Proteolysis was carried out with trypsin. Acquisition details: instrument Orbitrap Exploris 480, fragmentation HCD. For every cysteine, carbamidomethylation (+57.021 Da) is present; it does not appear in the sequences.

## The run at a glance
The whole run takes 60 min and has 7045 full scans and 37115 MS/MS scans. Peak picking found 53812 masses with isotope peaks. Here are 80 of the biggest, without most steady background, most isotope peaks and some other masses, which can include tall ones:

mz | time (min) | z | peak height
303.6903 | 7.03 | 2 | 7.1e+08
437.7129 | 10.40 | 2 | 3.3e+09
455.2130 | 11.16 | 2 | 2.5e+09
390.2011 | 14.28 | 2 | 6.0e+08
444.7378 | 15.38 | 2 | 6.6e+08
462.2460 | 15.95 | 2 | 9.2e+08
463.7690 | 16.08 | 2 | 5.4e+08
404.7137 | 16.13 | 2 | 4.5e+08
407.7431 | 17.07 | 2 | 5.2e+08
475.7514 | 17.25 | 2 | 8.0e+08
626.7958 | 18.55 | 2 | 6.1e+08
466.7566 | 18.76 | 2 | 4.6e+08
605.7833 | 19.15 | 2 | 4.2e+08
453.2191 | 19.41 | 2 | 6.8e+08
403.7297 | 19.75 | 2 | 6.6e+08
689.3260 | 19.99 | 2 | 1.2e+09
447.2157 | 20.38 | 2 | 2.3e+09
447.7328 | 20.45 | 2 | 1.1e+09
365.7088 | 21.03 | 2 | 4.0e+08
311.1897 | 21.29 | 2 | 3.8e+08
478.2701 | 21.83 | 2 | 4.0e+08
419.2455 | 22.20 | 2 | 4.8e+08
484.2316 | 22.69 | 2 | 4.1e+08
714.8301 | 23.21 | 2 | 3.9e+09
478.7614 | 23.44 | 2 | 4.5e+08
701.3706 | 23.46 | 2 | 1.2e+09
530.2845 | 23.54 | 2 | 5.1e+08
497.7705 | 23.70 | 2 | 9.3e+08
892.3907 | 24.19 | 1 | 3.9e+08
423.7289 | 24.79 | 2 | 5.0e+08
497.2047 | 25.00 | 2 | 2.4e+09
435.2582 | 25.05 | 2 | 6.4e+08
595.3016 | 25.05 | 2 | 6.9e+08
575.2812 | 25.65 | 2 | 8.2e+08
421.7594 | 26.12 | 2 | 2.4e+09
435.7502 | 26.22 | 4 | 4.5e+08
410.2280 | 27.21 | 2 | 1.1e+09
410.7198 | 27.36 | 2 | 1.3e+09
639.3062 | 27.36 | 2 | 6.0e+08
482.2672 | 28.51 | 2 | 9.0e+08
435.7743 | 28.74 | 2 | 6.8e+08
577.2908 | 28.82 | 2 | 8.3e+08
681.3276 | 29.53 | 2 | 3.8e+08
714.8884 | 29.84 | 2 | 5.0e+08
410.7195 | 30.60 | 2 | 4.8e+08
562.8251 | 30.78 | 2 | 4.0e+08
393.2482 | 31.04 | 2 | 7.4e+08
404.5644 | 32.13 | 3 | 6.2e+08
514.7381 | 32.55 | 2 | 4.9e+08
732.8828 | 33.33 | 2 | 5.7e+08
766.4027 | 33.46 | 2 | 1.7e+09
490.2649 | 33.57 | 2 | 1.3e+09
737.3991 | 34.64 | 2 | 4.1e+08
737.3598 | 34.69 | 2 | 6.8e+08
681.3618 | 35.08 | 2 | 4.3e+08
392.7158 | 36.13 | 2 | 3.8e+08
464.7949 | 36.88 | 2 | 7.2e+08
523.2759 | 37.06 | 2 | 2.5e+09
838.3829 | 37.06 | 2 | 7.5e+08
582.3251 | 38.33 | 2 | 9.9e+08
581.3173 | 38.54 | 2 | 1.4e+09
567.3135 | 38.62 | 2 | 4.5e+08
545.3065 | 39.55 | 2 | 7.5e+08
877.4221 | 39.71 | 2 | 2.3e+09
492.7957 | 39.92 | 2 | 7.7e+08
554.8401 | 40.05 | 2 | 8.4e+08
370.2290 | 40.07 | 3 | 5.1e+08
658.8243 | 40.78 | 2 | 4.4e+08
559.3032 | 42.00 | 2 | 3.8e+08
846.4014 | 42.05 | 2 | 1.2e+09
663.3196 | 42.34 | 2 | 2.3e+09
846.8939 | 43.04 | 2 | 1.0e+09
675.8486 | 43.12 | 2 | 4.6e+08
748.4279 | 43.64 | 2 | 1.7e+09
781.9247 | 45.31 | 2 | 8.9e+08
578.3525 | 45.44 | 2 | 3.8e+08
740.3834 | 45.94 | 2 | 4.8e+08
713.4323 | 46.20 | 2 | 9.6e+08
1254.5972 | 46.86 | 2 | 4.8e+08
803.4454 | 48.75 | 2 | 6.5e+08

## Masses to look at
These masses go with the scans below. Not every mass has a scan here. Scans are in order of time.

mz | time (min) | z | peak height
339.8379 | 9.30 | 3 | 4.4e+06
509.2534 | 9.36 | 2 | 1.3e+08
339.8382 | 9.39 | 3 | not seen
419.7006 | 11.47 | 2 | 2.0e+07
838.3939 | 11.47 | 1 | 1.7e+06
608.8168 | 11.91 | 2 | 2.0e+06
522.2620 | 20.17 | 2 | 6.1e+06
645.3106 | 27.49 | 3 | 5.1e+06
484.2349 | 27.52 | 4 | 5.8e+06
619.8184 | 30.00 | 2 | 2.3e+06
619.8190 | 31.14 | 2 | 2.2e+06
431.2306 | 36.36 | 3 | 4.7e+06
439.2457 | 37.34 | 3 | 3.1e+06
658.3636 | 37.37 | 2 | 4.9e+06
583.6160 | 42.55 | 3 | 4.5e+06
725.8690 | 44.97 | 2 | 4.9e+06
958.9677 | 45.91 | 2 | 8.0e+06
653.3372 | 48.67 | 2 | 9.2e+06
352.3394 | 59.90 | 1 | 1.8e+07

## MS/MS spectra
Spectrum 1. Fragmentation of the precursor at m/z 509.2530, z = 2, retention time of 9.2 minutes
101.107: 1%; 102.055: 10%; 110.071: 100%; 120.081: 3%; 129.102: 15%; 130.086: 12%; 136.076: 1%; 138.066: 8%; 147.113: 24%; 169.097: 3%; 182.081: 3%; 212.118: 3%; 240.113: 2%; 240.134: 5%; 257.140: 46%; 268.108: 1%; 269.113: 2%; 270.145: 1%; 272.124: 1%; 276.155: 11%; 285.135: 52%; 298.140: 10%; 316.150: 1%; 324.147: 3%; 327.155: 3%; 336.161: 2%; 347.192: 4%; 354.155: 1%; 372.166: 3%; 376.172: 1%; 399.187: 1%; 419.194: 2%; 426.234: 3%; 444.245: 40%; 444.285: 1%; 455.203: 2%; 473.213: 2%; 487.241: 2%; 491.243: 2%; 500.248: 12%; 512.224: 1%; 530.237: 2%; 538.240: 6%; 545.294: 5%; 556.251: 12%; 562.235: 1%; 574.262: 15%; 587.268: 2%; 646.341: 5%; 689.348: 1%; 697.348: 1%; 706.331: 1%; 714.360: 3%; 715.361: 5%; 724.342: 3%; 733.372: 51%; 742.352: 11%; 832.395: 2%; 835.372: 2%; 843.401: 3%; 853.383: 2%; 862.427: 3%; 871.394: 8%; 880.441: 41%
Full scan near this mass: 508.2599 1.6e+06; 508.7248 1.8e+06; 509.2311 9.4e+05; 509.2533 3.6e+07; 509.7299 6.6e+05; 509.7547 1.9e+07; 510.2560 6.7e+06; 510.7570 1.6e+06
Call: HFSTTPAEK (confident)
Matched peaks: 110.071 = immonium H, 285.135 = b_2, 733.372 = y_7, 257.140 = a_2, 880.441 = y_8, 444.245 = y_4, 147.113 = y_1, 129.102 = y_1-H2O, 574.262 = b_5, 500.248 = parent-H2O^2, 130.086 = y_1-NH3, 556.251 = b_5-H2O, 276.155 = y_2, 742.352 = b_7, 102.055 = immonium E, 298.140 = int. PAE, 871.394 = b_8, 715.361 = y_7-H2O, 646.341 = y_6, 545.294 = y_5, 347.192 = y_3, 426.234 = y_4-H2O, 169.097 = int. PA, 120.081 = immonium F, 327.155 = b_6-H2O^2, 372.166 = b_3, 724.342 = b_7-H2O, 714.360 = a_7, 843.401 = a_8, 862.427 = y_8-H2O, 455.203 = b_4-H2O, 473.213 = b_4, 853.383 = b_8-H2O, 336.161 = b_6^2, 101.107 = immonium K, 270.145 = int. TPA, 354.155 = b_3-H2O, 399.187 = int. TPAE

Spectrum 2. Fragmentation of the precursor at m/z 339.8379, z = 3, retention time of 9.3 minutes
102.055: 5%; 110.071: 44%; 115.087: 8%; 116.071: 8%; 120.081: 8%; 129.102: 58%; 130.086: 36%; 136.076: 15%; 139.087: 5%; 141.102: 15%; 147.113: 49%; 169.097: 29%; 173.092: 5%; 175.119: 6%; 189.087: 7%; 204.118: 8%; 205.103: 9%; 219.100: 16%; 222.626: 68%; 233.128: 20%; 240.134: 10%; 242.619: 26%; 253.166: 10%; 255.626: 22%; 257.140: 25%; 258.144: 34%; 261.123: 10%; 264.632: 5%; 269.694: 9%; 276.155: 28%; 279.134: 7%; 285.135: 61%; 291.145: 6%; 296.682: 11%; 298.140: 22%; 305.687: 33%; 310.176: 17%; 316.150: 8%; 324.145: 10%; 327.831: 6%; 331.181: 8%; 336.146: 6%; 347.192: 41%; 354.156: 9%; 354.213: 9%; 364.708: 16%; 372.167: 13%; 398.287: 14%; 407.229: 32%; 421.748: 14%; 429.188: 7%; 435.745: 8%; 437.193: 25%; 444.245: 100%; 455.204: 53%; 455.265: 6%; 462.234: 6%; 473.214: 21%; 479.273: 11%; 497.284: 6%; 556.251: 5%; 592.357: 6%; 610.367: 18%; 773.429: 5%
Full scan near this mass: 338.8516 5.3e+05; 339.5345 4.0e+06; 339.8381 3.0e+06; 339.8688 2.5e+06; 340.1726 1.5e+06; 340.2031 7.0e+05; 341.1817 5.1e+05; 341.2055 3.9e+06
The same neutral mass as scan 1, at another charge and at about the same time. The peaks in common include that scan's b_2, b_3, b_4, y_1, y_2, y_3 and y_4.
Call: HFSTTPAEK (confident)
Matched peaks: 444.245 = y_4, 222.626 = y_4^2, 285.135 = b_2, 129.102 = y_1-H2O, 455.204 = b_4-H2O, 147.113 = y_1, 110.071 = immonium H, 347.192 = y_3, 130.086 = y_1-NH3, 258.144 = y_2-H2O, 169.097 = int. PA, 276.155 = y_2, 257.140 = a_2, 298.140 = int. PAE, 473.214 = b_4, 141.102 = int. PA-CO, 372.167 = b_3, 354.156 = b_3-H2O, 120.081 = immonium F, 189.087 = int. ST, 102.055 = immonium E, 556.251 = b_5-H2O

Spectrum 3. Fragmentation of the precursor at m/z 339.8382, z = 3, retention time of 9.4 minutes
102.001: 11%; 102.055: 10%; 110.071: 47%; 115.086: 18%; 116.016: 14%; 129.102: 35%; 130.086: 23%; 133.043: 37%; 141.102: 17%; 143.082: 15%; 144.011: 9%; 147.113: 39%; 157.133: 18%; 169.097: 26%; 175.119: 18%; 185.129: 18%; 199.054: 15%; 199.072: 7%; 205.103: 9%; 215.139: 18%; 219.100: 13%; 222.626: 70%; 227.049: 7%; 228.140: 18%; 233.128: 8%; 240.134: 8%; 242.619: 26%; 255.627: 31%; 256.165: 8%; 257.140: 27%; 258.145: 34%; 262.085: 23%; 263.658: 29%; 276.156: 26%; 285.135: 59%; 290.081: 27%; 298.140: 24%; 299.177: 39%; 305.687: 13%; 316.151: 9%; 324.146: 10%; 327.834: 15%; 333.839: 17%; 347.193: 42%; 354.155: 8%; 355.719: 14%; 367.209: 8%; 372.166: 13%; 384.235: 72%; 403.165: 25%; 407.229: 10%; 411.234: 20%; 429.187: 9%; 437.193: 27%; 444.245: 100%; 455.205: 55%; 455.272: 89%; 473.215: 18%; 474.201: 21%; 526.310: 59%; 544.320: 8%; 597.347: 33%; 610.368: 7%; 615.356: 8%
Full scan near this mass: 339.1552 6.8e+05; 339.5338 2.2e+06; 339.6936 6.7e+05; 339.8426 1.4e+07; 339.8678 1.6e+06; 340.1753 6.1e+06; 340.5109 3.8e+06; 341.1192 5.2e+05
The same precursor as scan 2 and at about the same time. Shared peaks include that scan's b_2, b_3, b_4, y_1, y_2, y_3, y_4 and y_4^2.
Call: HFSTTPAEK (confident)
Matched peaks: 444.245 = y_4, 222.626 = y_4^2, 285.135 = b_2, 455.205 = b_4-H2O, 110.071 = immonium H, 347.193 = y_3, 147.113 = y_1, 129.102 = y_1-H2O, 258.145 = y_2-H2O, 257.140 = a_2, 276.156 = y_2, 298.140 = int. PAE, 130.086 = y_1-NH3, 473.215 = b_4, 333.839 = parent-H2O^3, 372.166 = b_3, 102.055 = immonium E, 354.155 = b_3-H2O

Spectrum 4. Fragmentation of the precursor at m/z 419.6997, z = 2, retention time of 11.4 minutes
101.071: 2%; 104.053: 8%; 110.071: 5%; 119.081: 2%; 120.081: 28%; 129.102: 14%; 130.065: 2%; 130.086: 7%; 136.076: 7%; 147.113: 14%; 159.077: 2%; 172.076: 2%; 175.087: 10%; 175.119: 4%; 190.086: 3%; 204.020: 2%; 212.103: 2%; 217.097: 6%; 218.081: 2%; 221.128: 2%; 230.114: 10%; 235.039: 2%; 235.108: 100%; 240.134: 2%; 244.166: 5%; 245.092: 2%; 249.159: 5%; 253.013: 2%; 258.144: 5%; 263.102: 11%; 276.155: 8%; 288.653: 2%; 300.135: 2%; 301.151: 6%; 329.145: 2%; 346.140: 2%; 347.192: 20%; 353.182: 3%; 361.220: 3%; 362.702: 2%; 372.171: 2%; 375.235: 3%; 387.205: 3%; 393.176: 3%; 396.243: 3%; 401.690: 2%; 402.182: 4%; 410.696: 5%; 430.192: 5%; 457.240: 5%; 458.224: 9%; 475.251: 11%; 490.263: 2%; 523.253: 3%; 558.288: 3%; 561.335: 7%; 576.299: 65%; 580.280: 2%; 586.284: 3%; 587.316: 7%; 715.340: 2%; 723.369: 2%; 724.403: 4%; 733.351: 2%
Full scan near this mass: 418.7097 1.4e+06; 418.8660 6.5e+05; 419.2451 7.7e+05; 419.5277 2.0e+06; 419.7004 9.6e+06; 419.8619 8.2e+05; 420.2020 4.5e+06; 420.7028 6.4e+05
Call: DFTQAEK (confident)
Matched peaks: 235.108 = a_2, 576.299 = y_5, 120.081 = immonium F, 347.192 = y_3, 129.102 = y_1-H2O, 147.113 = y_1, 475.251 = y_4, 263.102 = b_2, 230.114 = int. TQ, 458.224 = y_4-NH3, 276.155 = y_2, 130.086 = y_1-NH3, 301.151 = int. TQA, 258.144 = y_2-H2O, 410.696 = parent-H2O^2, 457.240 = y_4-H2O, 430.192 = int. TQAE, 353.182 = y_6-H2O^2, 558.288 = y_5-H2O, 245.092 = b_2-H2O, 101.071 = immonium Q, 212.103 = int. TQ-H2O, 723.369 = y_6, 288.653 = y_5^2, 329.145 = int. QAE, 346.140 = b_3-H2O

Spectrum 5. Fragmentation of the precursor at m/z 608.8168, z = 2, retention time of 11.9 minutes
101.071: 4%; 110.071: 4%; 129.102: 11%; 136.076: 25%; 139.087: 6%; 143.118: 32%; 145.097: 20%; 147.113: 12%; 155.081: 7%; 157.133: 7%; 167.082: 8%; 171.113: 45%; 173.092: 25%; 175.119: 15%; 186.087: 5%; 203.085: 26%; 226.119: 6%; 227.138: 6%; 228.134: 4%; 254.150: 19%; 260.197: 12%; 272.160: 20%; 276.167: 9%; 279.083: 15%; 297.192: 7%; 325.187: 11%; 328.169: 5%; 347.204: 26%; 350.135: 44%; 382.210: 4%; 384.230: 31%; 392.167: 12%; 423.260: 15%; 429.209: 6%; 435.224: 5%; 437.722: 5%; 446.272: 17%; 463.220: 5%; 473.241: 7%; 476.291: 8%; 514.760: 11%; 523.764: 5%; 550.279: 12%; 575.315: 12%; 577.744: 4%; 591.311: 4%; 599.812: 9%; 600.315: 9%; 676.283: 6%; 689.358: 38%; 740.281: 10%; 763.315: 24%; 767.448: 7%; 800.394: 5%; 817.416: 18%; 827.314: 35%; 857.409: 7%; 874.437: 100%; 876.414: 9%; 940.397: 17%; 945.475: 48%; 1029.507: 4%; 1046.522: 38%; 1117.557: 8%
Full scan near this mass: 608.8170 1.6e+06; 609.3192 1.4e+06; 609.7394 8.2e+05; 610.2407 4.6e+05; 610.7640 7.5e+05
Call: VATAGQNEVATR (confident)
Matched peaks: 874.437 = y_8, 945.475 = y_9, 171.113 = b_2, 1046.522 = y_10, 689.358 = y_6, 143.118 = a_2, 347.204 = y_3, 173.092 = int. AT, 145.097 = int. AT-CO, 272.160 = b_3, 254.150 = b_3-H2O, 817.416 = y_7, 446.272 = y_4, 175.119 = y_1, 575.315 = y_5, 550.279 = y_11-H2O^2, 514.760 = y_10-H2O^2, 325.187 = b_4-H2O, 600.315 = parent-H2O^2 iso1, 276.167 = y_2, 599.812 = parent-H2O^2, 1117.557 = y_11, 155.081 = int. AT-H2O, 857.409 = y_8-NH3, 473.241 = y_9^2, 429.209 = y_8-NH3^2, 523.764 = y_10^2, 186.087 = int. GQ, 800.394 = y_7-NH3, 437.722 = y_8^2, 101.071 = immonium Q, 382.210 = b_5-H2O

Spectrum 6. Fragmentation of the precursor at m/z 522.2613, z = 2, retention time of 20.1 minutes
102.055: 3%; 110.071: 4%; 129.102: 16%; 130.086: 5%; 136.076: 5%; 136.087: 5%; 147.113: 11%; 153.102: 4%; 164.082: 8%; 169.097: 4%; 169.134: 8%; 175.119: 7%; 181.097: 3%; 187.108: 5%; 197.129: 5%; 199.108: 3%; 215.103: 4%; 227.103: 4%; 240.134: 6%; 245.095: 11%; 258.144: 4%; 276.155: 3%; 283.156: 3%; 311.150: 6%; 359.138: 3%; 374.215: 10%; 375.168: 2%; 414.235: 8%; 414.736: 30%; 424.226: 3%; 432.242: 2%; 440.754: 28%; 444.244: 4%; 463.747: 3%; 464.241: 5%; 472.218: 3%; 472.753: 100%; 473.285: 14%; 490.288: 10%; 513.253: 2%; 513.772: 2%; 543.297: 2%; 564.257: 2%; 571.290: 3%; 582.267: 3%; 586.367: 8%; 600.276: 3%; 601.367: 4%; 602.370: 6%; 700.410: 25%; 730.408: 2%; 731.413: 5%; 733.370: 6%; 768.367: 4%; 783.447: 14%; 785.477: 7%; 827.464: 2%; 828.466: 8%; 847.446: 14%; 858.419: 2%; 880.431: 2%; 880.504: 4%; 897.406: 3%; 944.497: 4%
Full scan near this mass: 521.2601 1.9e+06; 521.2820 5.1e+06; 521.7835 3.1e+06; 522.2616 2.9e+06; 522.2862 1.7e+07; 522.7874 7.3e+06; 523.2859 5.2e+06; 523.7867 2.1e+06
Relative to scan 3, this peptide measures about 26.02 Da heavier. The peaks in common include that scan's y_1, y_2 and y_4. Moved by the same mass: that scan's b_2 to 311.150.
Call: [Delta:H(2)C(2)]-HFSTTPAEK (fairly confident)
Matched peaks: 129.102 = y_1-H2O, 147.113 = y_1, 164.082 = b_1, 733.370 = y_7, 311.150 = b_2, 136.087 = a_1, 130.086 = y_1-NH3, 258.144 = y_2-H2O, 444.244 = y_4, 768.367 = b_7, 110.071 = immonium H, 600.276 = b_5, 582.267 = b_5-H2O, 897.406 = b_8, 102.055 = immonium E, 283.156 = a_2, 276.155 = y_2, 513.253 = parent-H2O^2, 880.431 = y_8

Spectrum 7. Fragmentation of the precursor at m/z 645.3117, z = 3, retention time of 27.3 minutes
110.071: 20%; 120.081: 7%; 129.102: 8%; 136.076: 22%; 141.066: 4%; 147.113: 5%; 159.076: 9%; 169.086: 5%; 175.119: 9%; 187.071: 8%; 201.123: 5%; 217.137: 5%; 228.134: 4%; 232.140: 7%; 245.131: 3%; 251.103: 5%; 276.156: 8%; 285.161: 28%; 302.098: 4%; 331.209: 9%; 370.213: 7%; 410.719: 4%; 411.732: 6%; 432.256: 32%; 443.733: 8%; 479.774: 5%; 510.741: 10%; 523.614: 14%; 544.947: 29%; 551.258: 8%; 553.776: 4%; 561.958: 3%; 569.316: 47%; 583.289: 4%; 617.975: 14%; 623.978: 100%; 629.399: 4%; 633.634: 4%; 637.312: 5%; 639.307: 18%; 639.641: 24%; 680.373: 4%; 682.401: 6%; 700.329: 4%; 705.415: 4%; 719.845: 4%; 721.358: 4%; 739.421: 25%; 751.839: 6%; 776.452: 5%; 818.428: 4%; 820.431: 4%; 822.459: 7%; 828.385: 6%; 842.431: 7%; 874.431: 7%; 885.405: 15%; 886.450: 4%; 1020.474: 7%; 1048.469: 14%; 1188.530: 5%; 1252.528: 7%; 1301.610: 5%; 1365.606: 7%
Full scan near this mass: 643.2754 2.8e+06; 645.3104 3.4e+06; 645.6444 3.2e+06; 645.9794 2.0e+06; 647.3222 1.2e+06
Call: GEDLREQGYM[Oxidation]GLHTVGR (confident)
Matched peaks: 623.978 = parent-CH4SO^3, 569.316 = y_5, 432.256 = y_4, 544.947 = y_14^3, 285.161 = y_5^2, 739.421 = y_7, 639.641 = parent-NH3^3, 136.076 = immonium Y, 110.071 = immonium H, 639.307 = parent-H2O^3, 885.405 = b_8, 1048.469 = b_9, 175.119 = y_1, 159.076 = a_2, 331.209 = y_3, 276.156 = y_5-H2O^2, 187.071 = b_2, 443.733 = y_8^2, 232.140 = y_2, 822.459 = y_8-CH4SO, 1252.528 = b_11, 842.431 = y_15-CH4SO^2, 1020.474 = a_9, 874.431 = y_15^2, 1365.606 = b_12, 370.213 = y_7^2, 828.385 = b_7, 751.839 = b_13^2, 411.732 = y_8-CH4SO^2, 682.401 = y_6, 1301.610 = b_12-CH4SO, 1188.530 = b_11-CH4SO, 201.123 = int. TV, 302.098 = b_3, 886.450 = y_8, 583.289 = y_15^3, 553.776 = y_10^2, 700.329 = b_6

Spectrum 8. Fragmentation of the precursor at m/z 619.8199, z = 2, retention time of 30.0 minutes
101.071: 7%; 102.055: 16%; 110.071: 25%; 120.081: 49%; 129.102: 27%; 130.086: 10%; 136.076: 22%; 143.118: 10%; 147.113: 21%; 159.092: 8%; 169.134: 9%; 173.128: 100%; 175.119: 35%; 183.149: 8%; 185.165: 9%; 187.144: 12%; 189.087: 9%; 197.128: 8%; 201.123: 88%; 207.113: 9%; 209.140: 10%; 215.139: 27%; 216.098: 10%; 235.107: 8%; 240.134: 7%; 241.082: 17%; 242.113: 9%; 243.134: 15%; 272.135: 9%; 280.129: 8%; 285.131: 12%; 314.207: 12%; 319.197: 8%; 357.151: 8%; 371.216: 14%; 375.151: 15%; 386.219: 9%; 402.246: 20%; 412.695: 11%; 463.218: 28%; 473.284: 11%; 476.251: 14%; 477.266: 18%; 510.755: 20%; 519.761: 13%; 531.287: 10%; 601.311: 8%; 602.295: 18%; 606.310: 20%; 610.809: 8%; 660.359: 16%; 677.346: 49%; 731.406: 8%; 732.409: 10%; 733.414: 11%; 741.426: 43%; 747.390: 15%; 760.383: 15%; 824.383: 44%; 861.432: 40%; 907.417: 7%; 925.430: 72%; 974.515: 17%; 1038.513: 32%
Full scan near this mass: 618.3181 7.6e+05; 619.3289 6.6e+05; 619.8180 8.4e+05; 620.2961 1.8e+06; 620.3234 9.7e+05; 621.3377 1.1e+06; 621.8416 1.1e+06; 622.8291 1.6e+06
Call: SLLTM[Oxidation]AEGTTAK (confident)
Matched peaks: 173.128 = a_2, 201.123 = b_2, 925.430 = y_9, 677.346 = y_7, 824.383 = y_8, 861.432 = y_9-CH4SO, 1038.513 = y_10, 463.218 = y_9^2, 129.102 = y_1-H2O, 215.139 = int. LT, 147.113 = y_1, 606.310 = y_6, 510.755 = y_10-H2O^2, 477.266 = y_5, 974.515 = y_10-CH4SO, 102.055 = immonium E, 760.383 = y_8-CH4SO, 519.761 = y_10^2, 314.207 = b_3, 187.144 = int. LT-CO, 412.695 = y_8^2, 130.086 = y_1-NH3, 610.809 = parent-H2O^2, 319.197 = y_3, 197.128 = int. LT-H2O, 907.417 = y_9-H2O

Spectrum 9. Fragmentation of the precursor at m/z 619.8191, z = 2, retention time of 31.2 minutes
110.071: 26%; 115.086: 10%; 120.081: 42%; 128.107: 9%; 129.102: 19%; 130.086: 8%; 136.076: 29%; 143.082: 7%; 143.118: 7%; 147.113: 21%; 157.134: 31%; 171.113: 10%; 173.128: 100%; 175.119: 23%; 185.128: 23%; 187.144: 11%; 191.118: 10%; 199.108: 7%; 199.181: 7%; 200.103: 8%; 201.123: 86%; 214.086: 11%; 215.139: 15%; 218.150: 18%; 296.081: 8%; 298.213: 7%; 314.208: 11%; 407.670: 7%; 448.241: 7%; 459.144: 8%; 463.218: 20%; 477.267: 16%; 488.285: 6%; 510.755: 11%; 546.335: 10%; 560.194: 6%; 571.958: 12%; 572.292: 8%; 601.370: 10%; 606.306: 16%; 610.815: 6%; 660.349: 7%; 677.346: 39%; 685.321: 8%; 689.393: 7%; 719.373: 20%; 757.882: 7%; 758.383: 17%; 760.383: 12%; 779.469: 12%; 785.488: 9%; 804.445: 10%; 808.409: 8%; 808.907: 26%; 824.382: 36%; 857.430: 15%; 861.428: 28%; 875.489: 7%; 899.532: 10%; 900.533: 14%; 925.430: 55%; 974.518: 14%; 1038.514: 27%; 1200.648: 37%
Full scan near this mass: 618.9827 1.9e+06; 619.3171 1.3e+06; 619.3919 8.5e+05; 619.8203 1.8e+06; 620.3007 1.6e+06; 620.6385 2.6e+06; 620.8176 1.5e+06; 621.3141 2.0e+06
Same precursor as scan 8. Recurring here: that scan's y_1, y_5, y_6, y_7, y_8, y_9, y_9^2 and y_10.
Call: SLLTM[Oxidation]AEGTTAK (confident)
Matched peaks: 173.128 = a_2, 201.123 = b_2, 925.430 = y_9, 677.346 = y_7, 824.382 = y_8, 861.428 = y_9-CH4SO, 1038.514 = y_10, 147.113 = y_1, 463.218 = y_9^2, 129.102 = y_1-H2O, 218.150 = y_2, 477.267 = y_5, 606.306 = y_6, 215.139 = int. LT, 974.518 = y_10-CH4SO, 760.383 = y_8-CH4SO, 510.755 = y_10-H2O^2, 187.144 = int. LT-CO, 314.208 = b_3, 130.086 = y_1-NH3, 610.815 = parent-H2O^2

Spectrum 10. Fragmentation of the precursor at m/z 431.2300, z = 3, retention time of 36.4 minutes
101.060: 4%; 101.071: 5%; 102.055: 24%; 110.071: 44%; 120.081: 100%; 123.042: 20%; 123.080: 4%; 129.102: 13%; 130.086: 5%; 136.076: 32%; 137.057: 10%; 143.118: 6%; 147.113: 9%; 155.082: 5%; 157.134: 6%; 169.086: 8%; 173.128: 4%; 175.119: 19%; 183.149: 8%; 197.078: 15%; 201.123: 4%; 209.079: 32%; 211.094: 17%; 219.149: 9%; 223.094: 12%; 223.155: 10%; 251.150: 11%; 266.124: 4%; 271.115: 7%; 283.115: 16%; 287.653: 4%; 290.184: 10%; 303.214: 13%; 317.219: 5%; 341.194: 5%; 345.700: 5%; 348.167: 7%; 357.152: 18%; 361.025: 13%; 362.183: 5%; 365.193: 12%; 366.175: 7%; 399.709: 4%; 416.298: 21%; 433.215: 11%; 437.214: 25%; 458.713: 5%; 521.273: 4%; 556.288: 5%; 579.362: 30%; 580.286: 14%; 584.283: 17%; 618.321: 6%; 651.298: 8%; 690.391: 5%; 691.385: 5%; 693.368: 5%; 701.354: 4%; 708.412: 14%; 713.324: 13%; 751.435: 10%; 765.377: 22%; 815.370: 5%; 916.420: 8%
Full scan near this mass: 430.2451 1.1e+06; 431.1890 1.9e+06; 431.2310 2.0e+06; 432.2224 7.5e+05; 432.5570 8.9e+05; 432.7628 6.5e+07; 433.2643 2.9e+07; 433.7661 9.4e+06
Call: HLDAFEYLKR (confident)
Matched peaks: 120.081 = immonium F, 110.071 = immonium H, 136.076 = immonium Y, 579.362 = y_4, 437.214 = b_4, 102.055 = immonium E, 416.298 = y_3, 175.119 = y_1, 584.283 = b_5, 713.324 = b_6, 303.214 = y_2, 251.150 = b_2, 290.184 = y_4^2, 223.155 = a_2, 348.167 = b_3-H2O, 366.175 = b_3, 556.288 = a_5, 345.700 = y_5-H2O^2, 690.391 = y_5-H2O, 521.273 = y_8^2

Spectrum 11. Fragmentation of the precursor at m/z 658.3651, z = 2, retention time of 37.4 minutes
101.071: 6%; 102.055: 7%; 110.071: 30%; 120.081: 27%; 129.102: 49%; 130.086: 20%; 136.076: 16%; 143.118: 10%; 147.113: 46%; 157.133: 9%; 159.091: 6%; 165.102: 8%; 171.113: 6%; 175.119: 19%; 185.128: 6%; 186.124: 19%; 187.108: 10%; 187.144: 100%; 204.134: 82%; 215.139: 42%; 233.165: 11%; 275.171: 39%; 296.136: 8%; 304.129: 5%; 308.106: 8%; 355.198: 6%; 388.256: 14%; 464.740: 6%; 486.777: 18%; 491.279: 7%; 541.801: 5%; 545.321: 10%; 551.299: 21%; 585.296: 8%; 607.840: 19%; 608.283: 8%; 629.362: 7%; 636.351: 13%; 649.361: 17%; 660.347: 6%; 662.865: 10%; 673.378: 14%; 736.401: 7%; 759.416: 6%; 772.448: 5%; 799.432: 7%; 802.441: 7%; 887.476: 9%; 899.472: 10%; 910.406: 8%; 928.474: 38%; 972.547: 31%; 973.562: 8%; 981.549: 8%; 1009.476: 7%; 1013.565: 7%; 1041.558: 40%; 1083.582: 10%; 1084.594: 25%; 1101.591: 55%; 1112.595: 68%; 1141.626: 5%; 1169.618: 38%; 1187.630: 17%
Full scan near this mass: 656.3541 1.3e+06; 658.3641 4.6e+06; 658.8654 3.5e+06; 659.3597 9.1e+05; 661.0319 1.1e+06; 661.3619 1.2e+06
Call: TLEGLREELAGK (confident)
Matched peaks: 187.144 = a_2, 204.134 = y_2, 1112.595 = b_10, 1101.591 = y_10, 129.102 = y_1-H2O, 147.113 = y_1, 215.139 = b_2, 1041.558 = b_9, 275.171 = y_3, 1169.618 = b_11, 928.474 = b_8, 972.547 = y_9, 1084.594 = a_10, 551.299 = y_10^2, 130.086 = y_1-NH3, 607.840 = y_11^2, 186.124 = y_2-H2O, 486.777 = y_9^2, 649.361 = parent-H2O^2, 388.256 = y_4, 143.118 = int. GL-CO, 1083.582 = y_10-H2O, 187.108 = y_2-NH3, 157.133 = int. LA-CO, 1013.565 = a_9, 799.432 = b_7, 102.055 = immonium E, 802.441 = y_7, 464.740 = b_8^2, 171.113 = int. GL, 185.128 = int. LA, 1141.626 = a_11

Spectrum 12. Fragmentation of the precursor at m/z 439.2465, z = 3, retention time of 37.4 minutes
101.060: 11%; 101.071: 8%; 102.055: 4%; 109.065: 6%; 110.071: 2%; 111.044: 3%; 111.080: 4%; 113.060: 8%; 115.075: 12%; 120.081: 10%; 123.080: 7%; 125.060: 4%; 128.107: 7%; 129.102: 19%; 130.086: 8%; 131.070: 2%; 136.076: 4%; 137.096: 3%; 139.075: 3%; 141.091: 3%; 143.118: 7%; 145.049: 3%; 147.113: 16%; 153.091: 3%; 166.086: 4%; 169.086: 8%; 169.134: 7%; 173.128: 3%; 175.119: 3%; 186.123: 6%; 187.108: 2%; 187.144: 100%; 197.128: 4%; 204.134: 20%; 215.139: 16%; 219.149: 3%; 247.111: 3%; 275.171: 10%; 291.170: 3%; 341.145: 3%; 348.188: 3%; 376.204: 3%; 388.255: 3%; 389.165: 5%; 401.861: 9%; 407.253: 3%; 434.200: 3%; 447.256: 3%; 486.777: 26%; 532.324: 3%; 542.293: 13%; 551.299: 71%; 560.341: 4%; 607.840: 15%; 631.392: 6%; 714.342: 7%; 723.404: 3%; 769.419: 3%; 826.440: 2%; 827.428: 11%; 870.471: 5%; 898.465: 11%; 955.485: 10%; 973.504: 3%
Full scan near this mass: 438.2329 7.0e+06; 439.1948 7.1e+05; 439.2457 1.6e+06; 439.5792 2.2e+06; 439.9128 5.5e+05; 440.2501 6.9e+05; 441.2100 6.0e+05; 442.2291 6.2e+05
The same neutral mass as scan 11, in a different charge state and at about the same time. Recurring here: scan 11's b_2, y_1, y_2, y_3, y_4, y_9^2, y_10^2 and y_11^2.
Call: TLEGLREELAGK (confident)
Matched peaks: 187.144 = a_2, 551.299 = y_10^2, 486.777 = y_9^2, 204.134 = y_2, 129.102 = y_1-H2O, 215.139 = b_2, 147.113 = y_1, 607.840 = y_11^2, 542.293 = y_10-H2O^2, 275.171 = y_3, 130.086 = y_1-NH3, 186.123 = y_2-H2O, 102.055 = immonium E, 197.128 = b_2-H2O, 388.255 = y_4, 187.108 = y_2-NH3

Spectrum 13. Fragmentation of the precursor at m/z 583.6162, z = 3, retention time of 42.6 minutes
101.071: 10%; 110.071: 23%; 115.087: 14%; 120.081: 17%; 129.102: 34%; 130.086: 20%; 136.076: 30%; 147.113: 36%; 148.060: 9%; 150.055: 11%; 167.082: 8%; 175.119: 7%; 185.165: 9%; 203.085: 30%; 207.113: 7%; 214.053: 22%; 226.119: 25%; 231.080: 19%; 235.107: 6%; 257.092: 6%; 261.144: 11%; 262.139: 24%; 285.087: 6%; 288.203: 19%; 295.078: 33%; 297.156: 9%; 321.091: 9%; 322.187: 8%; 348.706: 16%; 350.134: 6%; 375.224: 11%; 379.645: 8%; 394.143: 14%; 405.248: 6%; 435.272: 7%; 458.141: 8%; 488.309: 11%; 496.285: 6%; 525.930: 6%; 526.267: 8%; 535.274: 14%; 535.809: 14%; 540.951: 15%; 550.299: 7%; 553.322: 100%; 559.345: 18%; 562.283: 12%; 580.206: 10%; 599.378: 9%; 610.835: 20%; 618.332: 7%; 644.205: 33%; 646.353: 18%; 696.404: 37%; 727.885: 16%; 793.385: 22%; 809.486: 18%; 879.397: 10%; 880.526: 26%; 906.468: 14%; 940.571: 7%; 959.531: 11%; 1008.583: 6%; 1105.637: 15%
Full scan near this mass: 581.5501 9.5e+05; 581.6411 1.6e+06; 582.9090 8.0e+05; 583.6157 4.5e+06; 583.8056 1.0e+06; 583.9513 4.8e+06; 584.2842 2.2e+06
Call: M[Oxidation]M[Oxidation]YADPQALHALLDK (confident)
Matched peaks: 553.322 = y_10^2, 696.404 = y_6, 147.113 = y_1, 129.102 = y_1-H2O, 644.205 = b_5, 295.078 = b_2, 136.076 = immonium Y, 880.526 = y_8, 226.119 = int. PQ, 262.139 = y_2, 110.071 = immonium H, 610.835 = y_11^2, 130.086 = y_1-NH3, 231.080 = b_2-CH4SO, 646.353 = y_12^2, 809.486 = y_7, 559.345 = y_5, 348.706 = y_6^2, 727.885 = y_13^2, 1105.637 = y_10, 394.143 = b_3-CH4SO, 562.283 = parent-CH4SO^3, 488.309 = y_4, 375.224 = y_3, 580.206 = b_5-CH4SO, 101.071 = immonium Q, 297.156 = int. PQA, 458.141 = b_3, 322.187 = int. ALH, 435.272 = int. LHAL, 618.332 = int. PQALHA, 207.113 = int. YA-CO, 235.107 = int. YA, 350.134 = int. YAD, 405.248 = y_7^2, 1008.583 = y_9, 496.285 = y_9-NH3^2

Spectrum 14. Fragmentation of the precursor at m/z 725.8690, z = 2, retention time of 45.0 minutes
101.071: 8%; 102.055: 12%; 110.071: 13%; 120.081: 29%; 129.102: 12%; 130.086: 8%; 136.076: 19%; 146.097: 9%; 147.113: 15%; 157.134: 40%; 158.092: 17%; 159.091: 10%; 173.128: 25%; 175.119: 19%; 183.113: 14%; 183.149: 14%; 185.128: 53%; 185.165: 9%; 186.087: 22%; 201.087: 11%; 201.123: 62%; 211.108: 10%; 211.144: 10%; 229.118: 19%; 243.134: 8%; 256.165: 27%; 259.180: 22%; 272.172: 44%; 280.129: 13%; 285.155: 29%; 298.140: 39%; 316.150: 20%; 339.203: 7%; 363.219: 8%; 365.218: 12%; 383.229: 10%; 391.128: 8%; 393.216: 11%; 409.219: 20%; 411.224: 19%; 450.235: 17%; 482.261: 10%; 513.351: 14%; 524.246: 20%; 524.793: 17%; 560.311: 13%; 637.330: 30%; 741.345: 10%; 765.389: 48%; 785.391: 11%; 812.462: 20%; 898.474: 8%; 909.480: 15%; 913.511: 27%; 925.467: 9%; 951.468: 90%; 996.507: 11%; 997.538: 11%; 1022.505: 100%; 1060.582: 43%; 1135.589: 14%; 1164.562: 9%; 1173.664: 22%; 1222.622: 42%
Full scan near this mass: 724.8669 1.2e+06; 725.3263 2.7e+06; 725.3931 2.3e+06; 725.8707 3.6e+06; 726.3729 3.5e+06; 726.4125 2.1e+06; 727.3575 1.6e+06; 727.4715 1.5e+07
Call: EVSIAWQIDAYR (confident)
Matched peaks: 1022.505 = y_8, 951.468 = y_7, 201.123 = a_2, 185.128 = int. IA, 765.389 = y_6, 1222.622 = y_10, 157.134 = int. IA-CO, 298.140 = b_3-H2O, 637.330 = y_5, 316.150 = b_3, 409.219 = y_3, 524.246 = y_4, 411.224 = b_4-H2O, 175.119 = y_1, 136.076 = immonium Y, 229.118 = b_2, 158.092 = y_1-NH3, 909.480 = b_8-H2O, 1135.589 = y_9, 102.055 = a_1, 159.091 = immonium W, 482.261 = b_5-H2O, 211.108 = b_2-H2O, 101.071 = immonium Q

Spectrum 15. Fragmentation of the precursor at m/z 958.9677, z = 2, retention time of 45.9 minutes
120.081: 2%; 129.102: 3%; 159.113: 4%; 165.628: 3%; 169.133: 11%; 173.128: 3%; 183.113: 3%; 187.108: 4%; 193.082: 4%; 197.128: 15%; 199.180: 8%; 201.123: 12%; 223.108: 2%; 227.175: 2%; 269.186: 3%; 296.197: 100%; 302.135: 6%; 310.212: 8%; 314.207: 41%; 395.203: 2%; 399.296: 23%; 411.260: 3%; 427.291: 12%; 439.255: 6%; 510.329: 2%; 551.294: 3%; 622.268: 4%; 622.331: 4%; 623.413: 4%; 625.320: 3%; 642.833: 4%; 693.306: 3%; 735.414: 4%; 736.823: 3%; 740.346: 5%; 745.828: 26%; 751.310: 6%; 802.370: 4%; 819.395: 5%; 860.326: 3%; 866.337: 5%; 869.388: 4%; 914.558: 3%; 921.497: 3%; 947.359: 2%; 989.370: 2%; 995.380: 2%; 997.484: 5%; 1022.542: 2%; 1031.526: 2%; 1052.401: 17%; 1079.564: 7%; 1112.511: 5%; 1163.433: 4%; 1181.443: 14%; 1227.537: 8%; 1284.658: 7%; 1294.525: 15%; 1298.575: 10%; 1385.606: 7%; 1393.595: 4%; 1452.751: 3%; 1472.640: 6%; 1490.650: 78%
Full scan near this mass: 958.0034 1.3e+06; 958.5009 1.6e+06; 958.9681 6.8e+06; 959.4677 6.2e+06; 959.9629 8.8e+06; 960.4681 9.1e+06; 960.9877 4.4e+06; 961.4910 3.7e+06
Call: LSLIPVIEGEDEKDDASS (confident)
Matched peaks: 296.197 = b_3-H2O, 1490.650 = y_14, 314.207 = b_3, 745.828 = y_14^2, 399.296 = a_4, 1052.401 = y_10, 197.128 = int. PV, 1294.525 = y_12, 1181.443 = y_11, 201.123 = b_2, 427.291 = b_4, 169.133 = int. PV-CO, 199.180 = int. LI-CO, 310.212 = int. IPV, 1472.640 = y_14-H2O, 751.310 = y_7, 439.255 = int. PVIE, 866.337 = y_8, 622.268 = y_6, 193.082 = y_2, 802.370 = y_15^2, 1163.433 = y_11-H2O, 1393.595 = y_13, 623.413 = b_6, 736.823 = y_14-H2O^2, 625.320 = int. PVIEGE, 411.260 = int. SLIP, 173.128 = a_2, 183.113 = b_2-H2O, 995.380 = y_9, 227.175 = int. LI

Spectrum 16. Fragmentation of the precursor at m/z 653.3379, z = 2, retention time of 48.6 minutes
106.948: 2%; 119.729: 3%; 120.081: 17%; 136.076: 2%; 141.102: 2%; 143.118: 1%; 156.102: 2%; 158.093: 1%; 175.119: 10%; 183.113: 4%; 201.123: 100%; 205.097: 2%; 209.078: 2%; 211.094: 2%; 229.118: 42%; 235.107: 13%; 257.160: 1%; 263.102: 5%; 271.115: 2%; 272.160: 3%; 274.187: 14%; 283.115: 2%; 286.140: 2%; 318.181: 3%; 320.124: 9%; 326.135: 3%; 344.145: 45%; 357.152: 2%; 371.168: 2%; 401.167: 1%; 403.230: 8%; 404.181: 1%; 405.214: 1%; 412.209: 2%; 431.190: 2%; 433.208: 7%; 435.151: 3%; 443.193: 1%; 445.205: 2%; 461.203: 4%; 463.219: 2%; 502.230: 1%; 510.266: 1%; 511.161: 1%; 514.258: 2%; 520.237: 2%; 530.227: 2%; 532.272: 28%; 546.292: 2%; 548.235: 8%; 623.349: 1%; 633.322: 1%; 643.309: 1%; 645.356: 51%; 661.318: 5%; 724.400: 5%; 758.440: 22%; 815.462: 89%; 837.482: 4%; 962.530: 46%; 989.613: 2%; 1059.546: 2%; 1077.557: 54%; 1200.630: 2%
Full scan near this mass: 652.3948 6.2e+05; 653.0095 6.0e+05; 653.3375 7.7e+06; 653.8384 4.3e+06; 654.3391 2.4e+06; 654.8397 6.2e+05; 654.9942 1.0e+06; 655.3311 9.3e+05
Call: DLDFGLIEEVR (confident)
Matched peaks: 201.123 = a_2, 815.462 = y_7, 1077.557 = y_9, 645.356 = y_5, 962.530 = y_8, 344.145 = b_3, 229.118 = b_2, 532.272 = y_4, 758.440 = y_6, 120.081 = immonium F, 274.187 = y_2, 235.107 = int. DF-CO, 175.119 = y_1, 320.124 = int. DFG, 403.230 = y_3, 548.235 = b_5, 433.208 = int. LDFG, 263.102 = int. DF, 661.318 = b_6, 326.135 = b_3-H2O, 318.181 = int. FGL, 1059.546 = y_9-H2O, 205.097 = int. FG, 530.227 = b_5-H2O, 514.258 = y_4-H2O, 520.237 = a_5, 158.093 = y_1-NH3, 643.309 = b_6-H2O, 633.322 = a_6, 257.160 = y_2-NH3

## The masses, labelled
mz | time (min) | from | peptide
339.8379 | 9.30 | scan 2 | HFSTTPAEK
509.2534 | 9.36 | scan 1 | HFSTTPAEK
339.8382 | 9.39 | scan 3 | HFSTTPAEK
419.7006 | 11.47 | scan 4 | DFTQAEK
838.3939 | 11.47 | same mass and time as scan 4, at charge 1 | DFTQAEK
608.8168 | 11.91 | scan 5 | VATAGQNEVATR
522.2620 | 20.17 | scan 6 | [Delta:H(2)C(2)]-HFSTTPAEK
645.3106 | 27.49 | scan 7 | GEDLREQGYM[Oxidation]GLHTVGR
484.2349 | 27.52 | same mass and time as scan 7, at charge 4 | GEDLREQGYM[Oxidation]GLHTVGR
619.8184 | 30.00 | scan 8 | SLLTM[Oxidation]AEGTTAK
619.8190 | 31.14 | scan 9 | SLLTM[Oxidation]AEGTTAK
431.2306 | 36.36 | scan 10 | HLDAFEYLKR
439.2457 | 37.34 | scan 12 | TLEGLREELAGK
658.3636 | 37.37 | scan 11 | TLEGLREELAGK
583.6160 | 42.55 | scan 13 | M[Oxidation]M[Oxidation]YADPQALHALLDK
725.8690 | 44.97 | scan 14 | EVSIAWQIDAYR
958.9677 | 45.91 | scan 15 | LSLIPVIEGEDEKDDASS
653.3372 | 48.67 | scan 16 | DLDFGLIEEVR
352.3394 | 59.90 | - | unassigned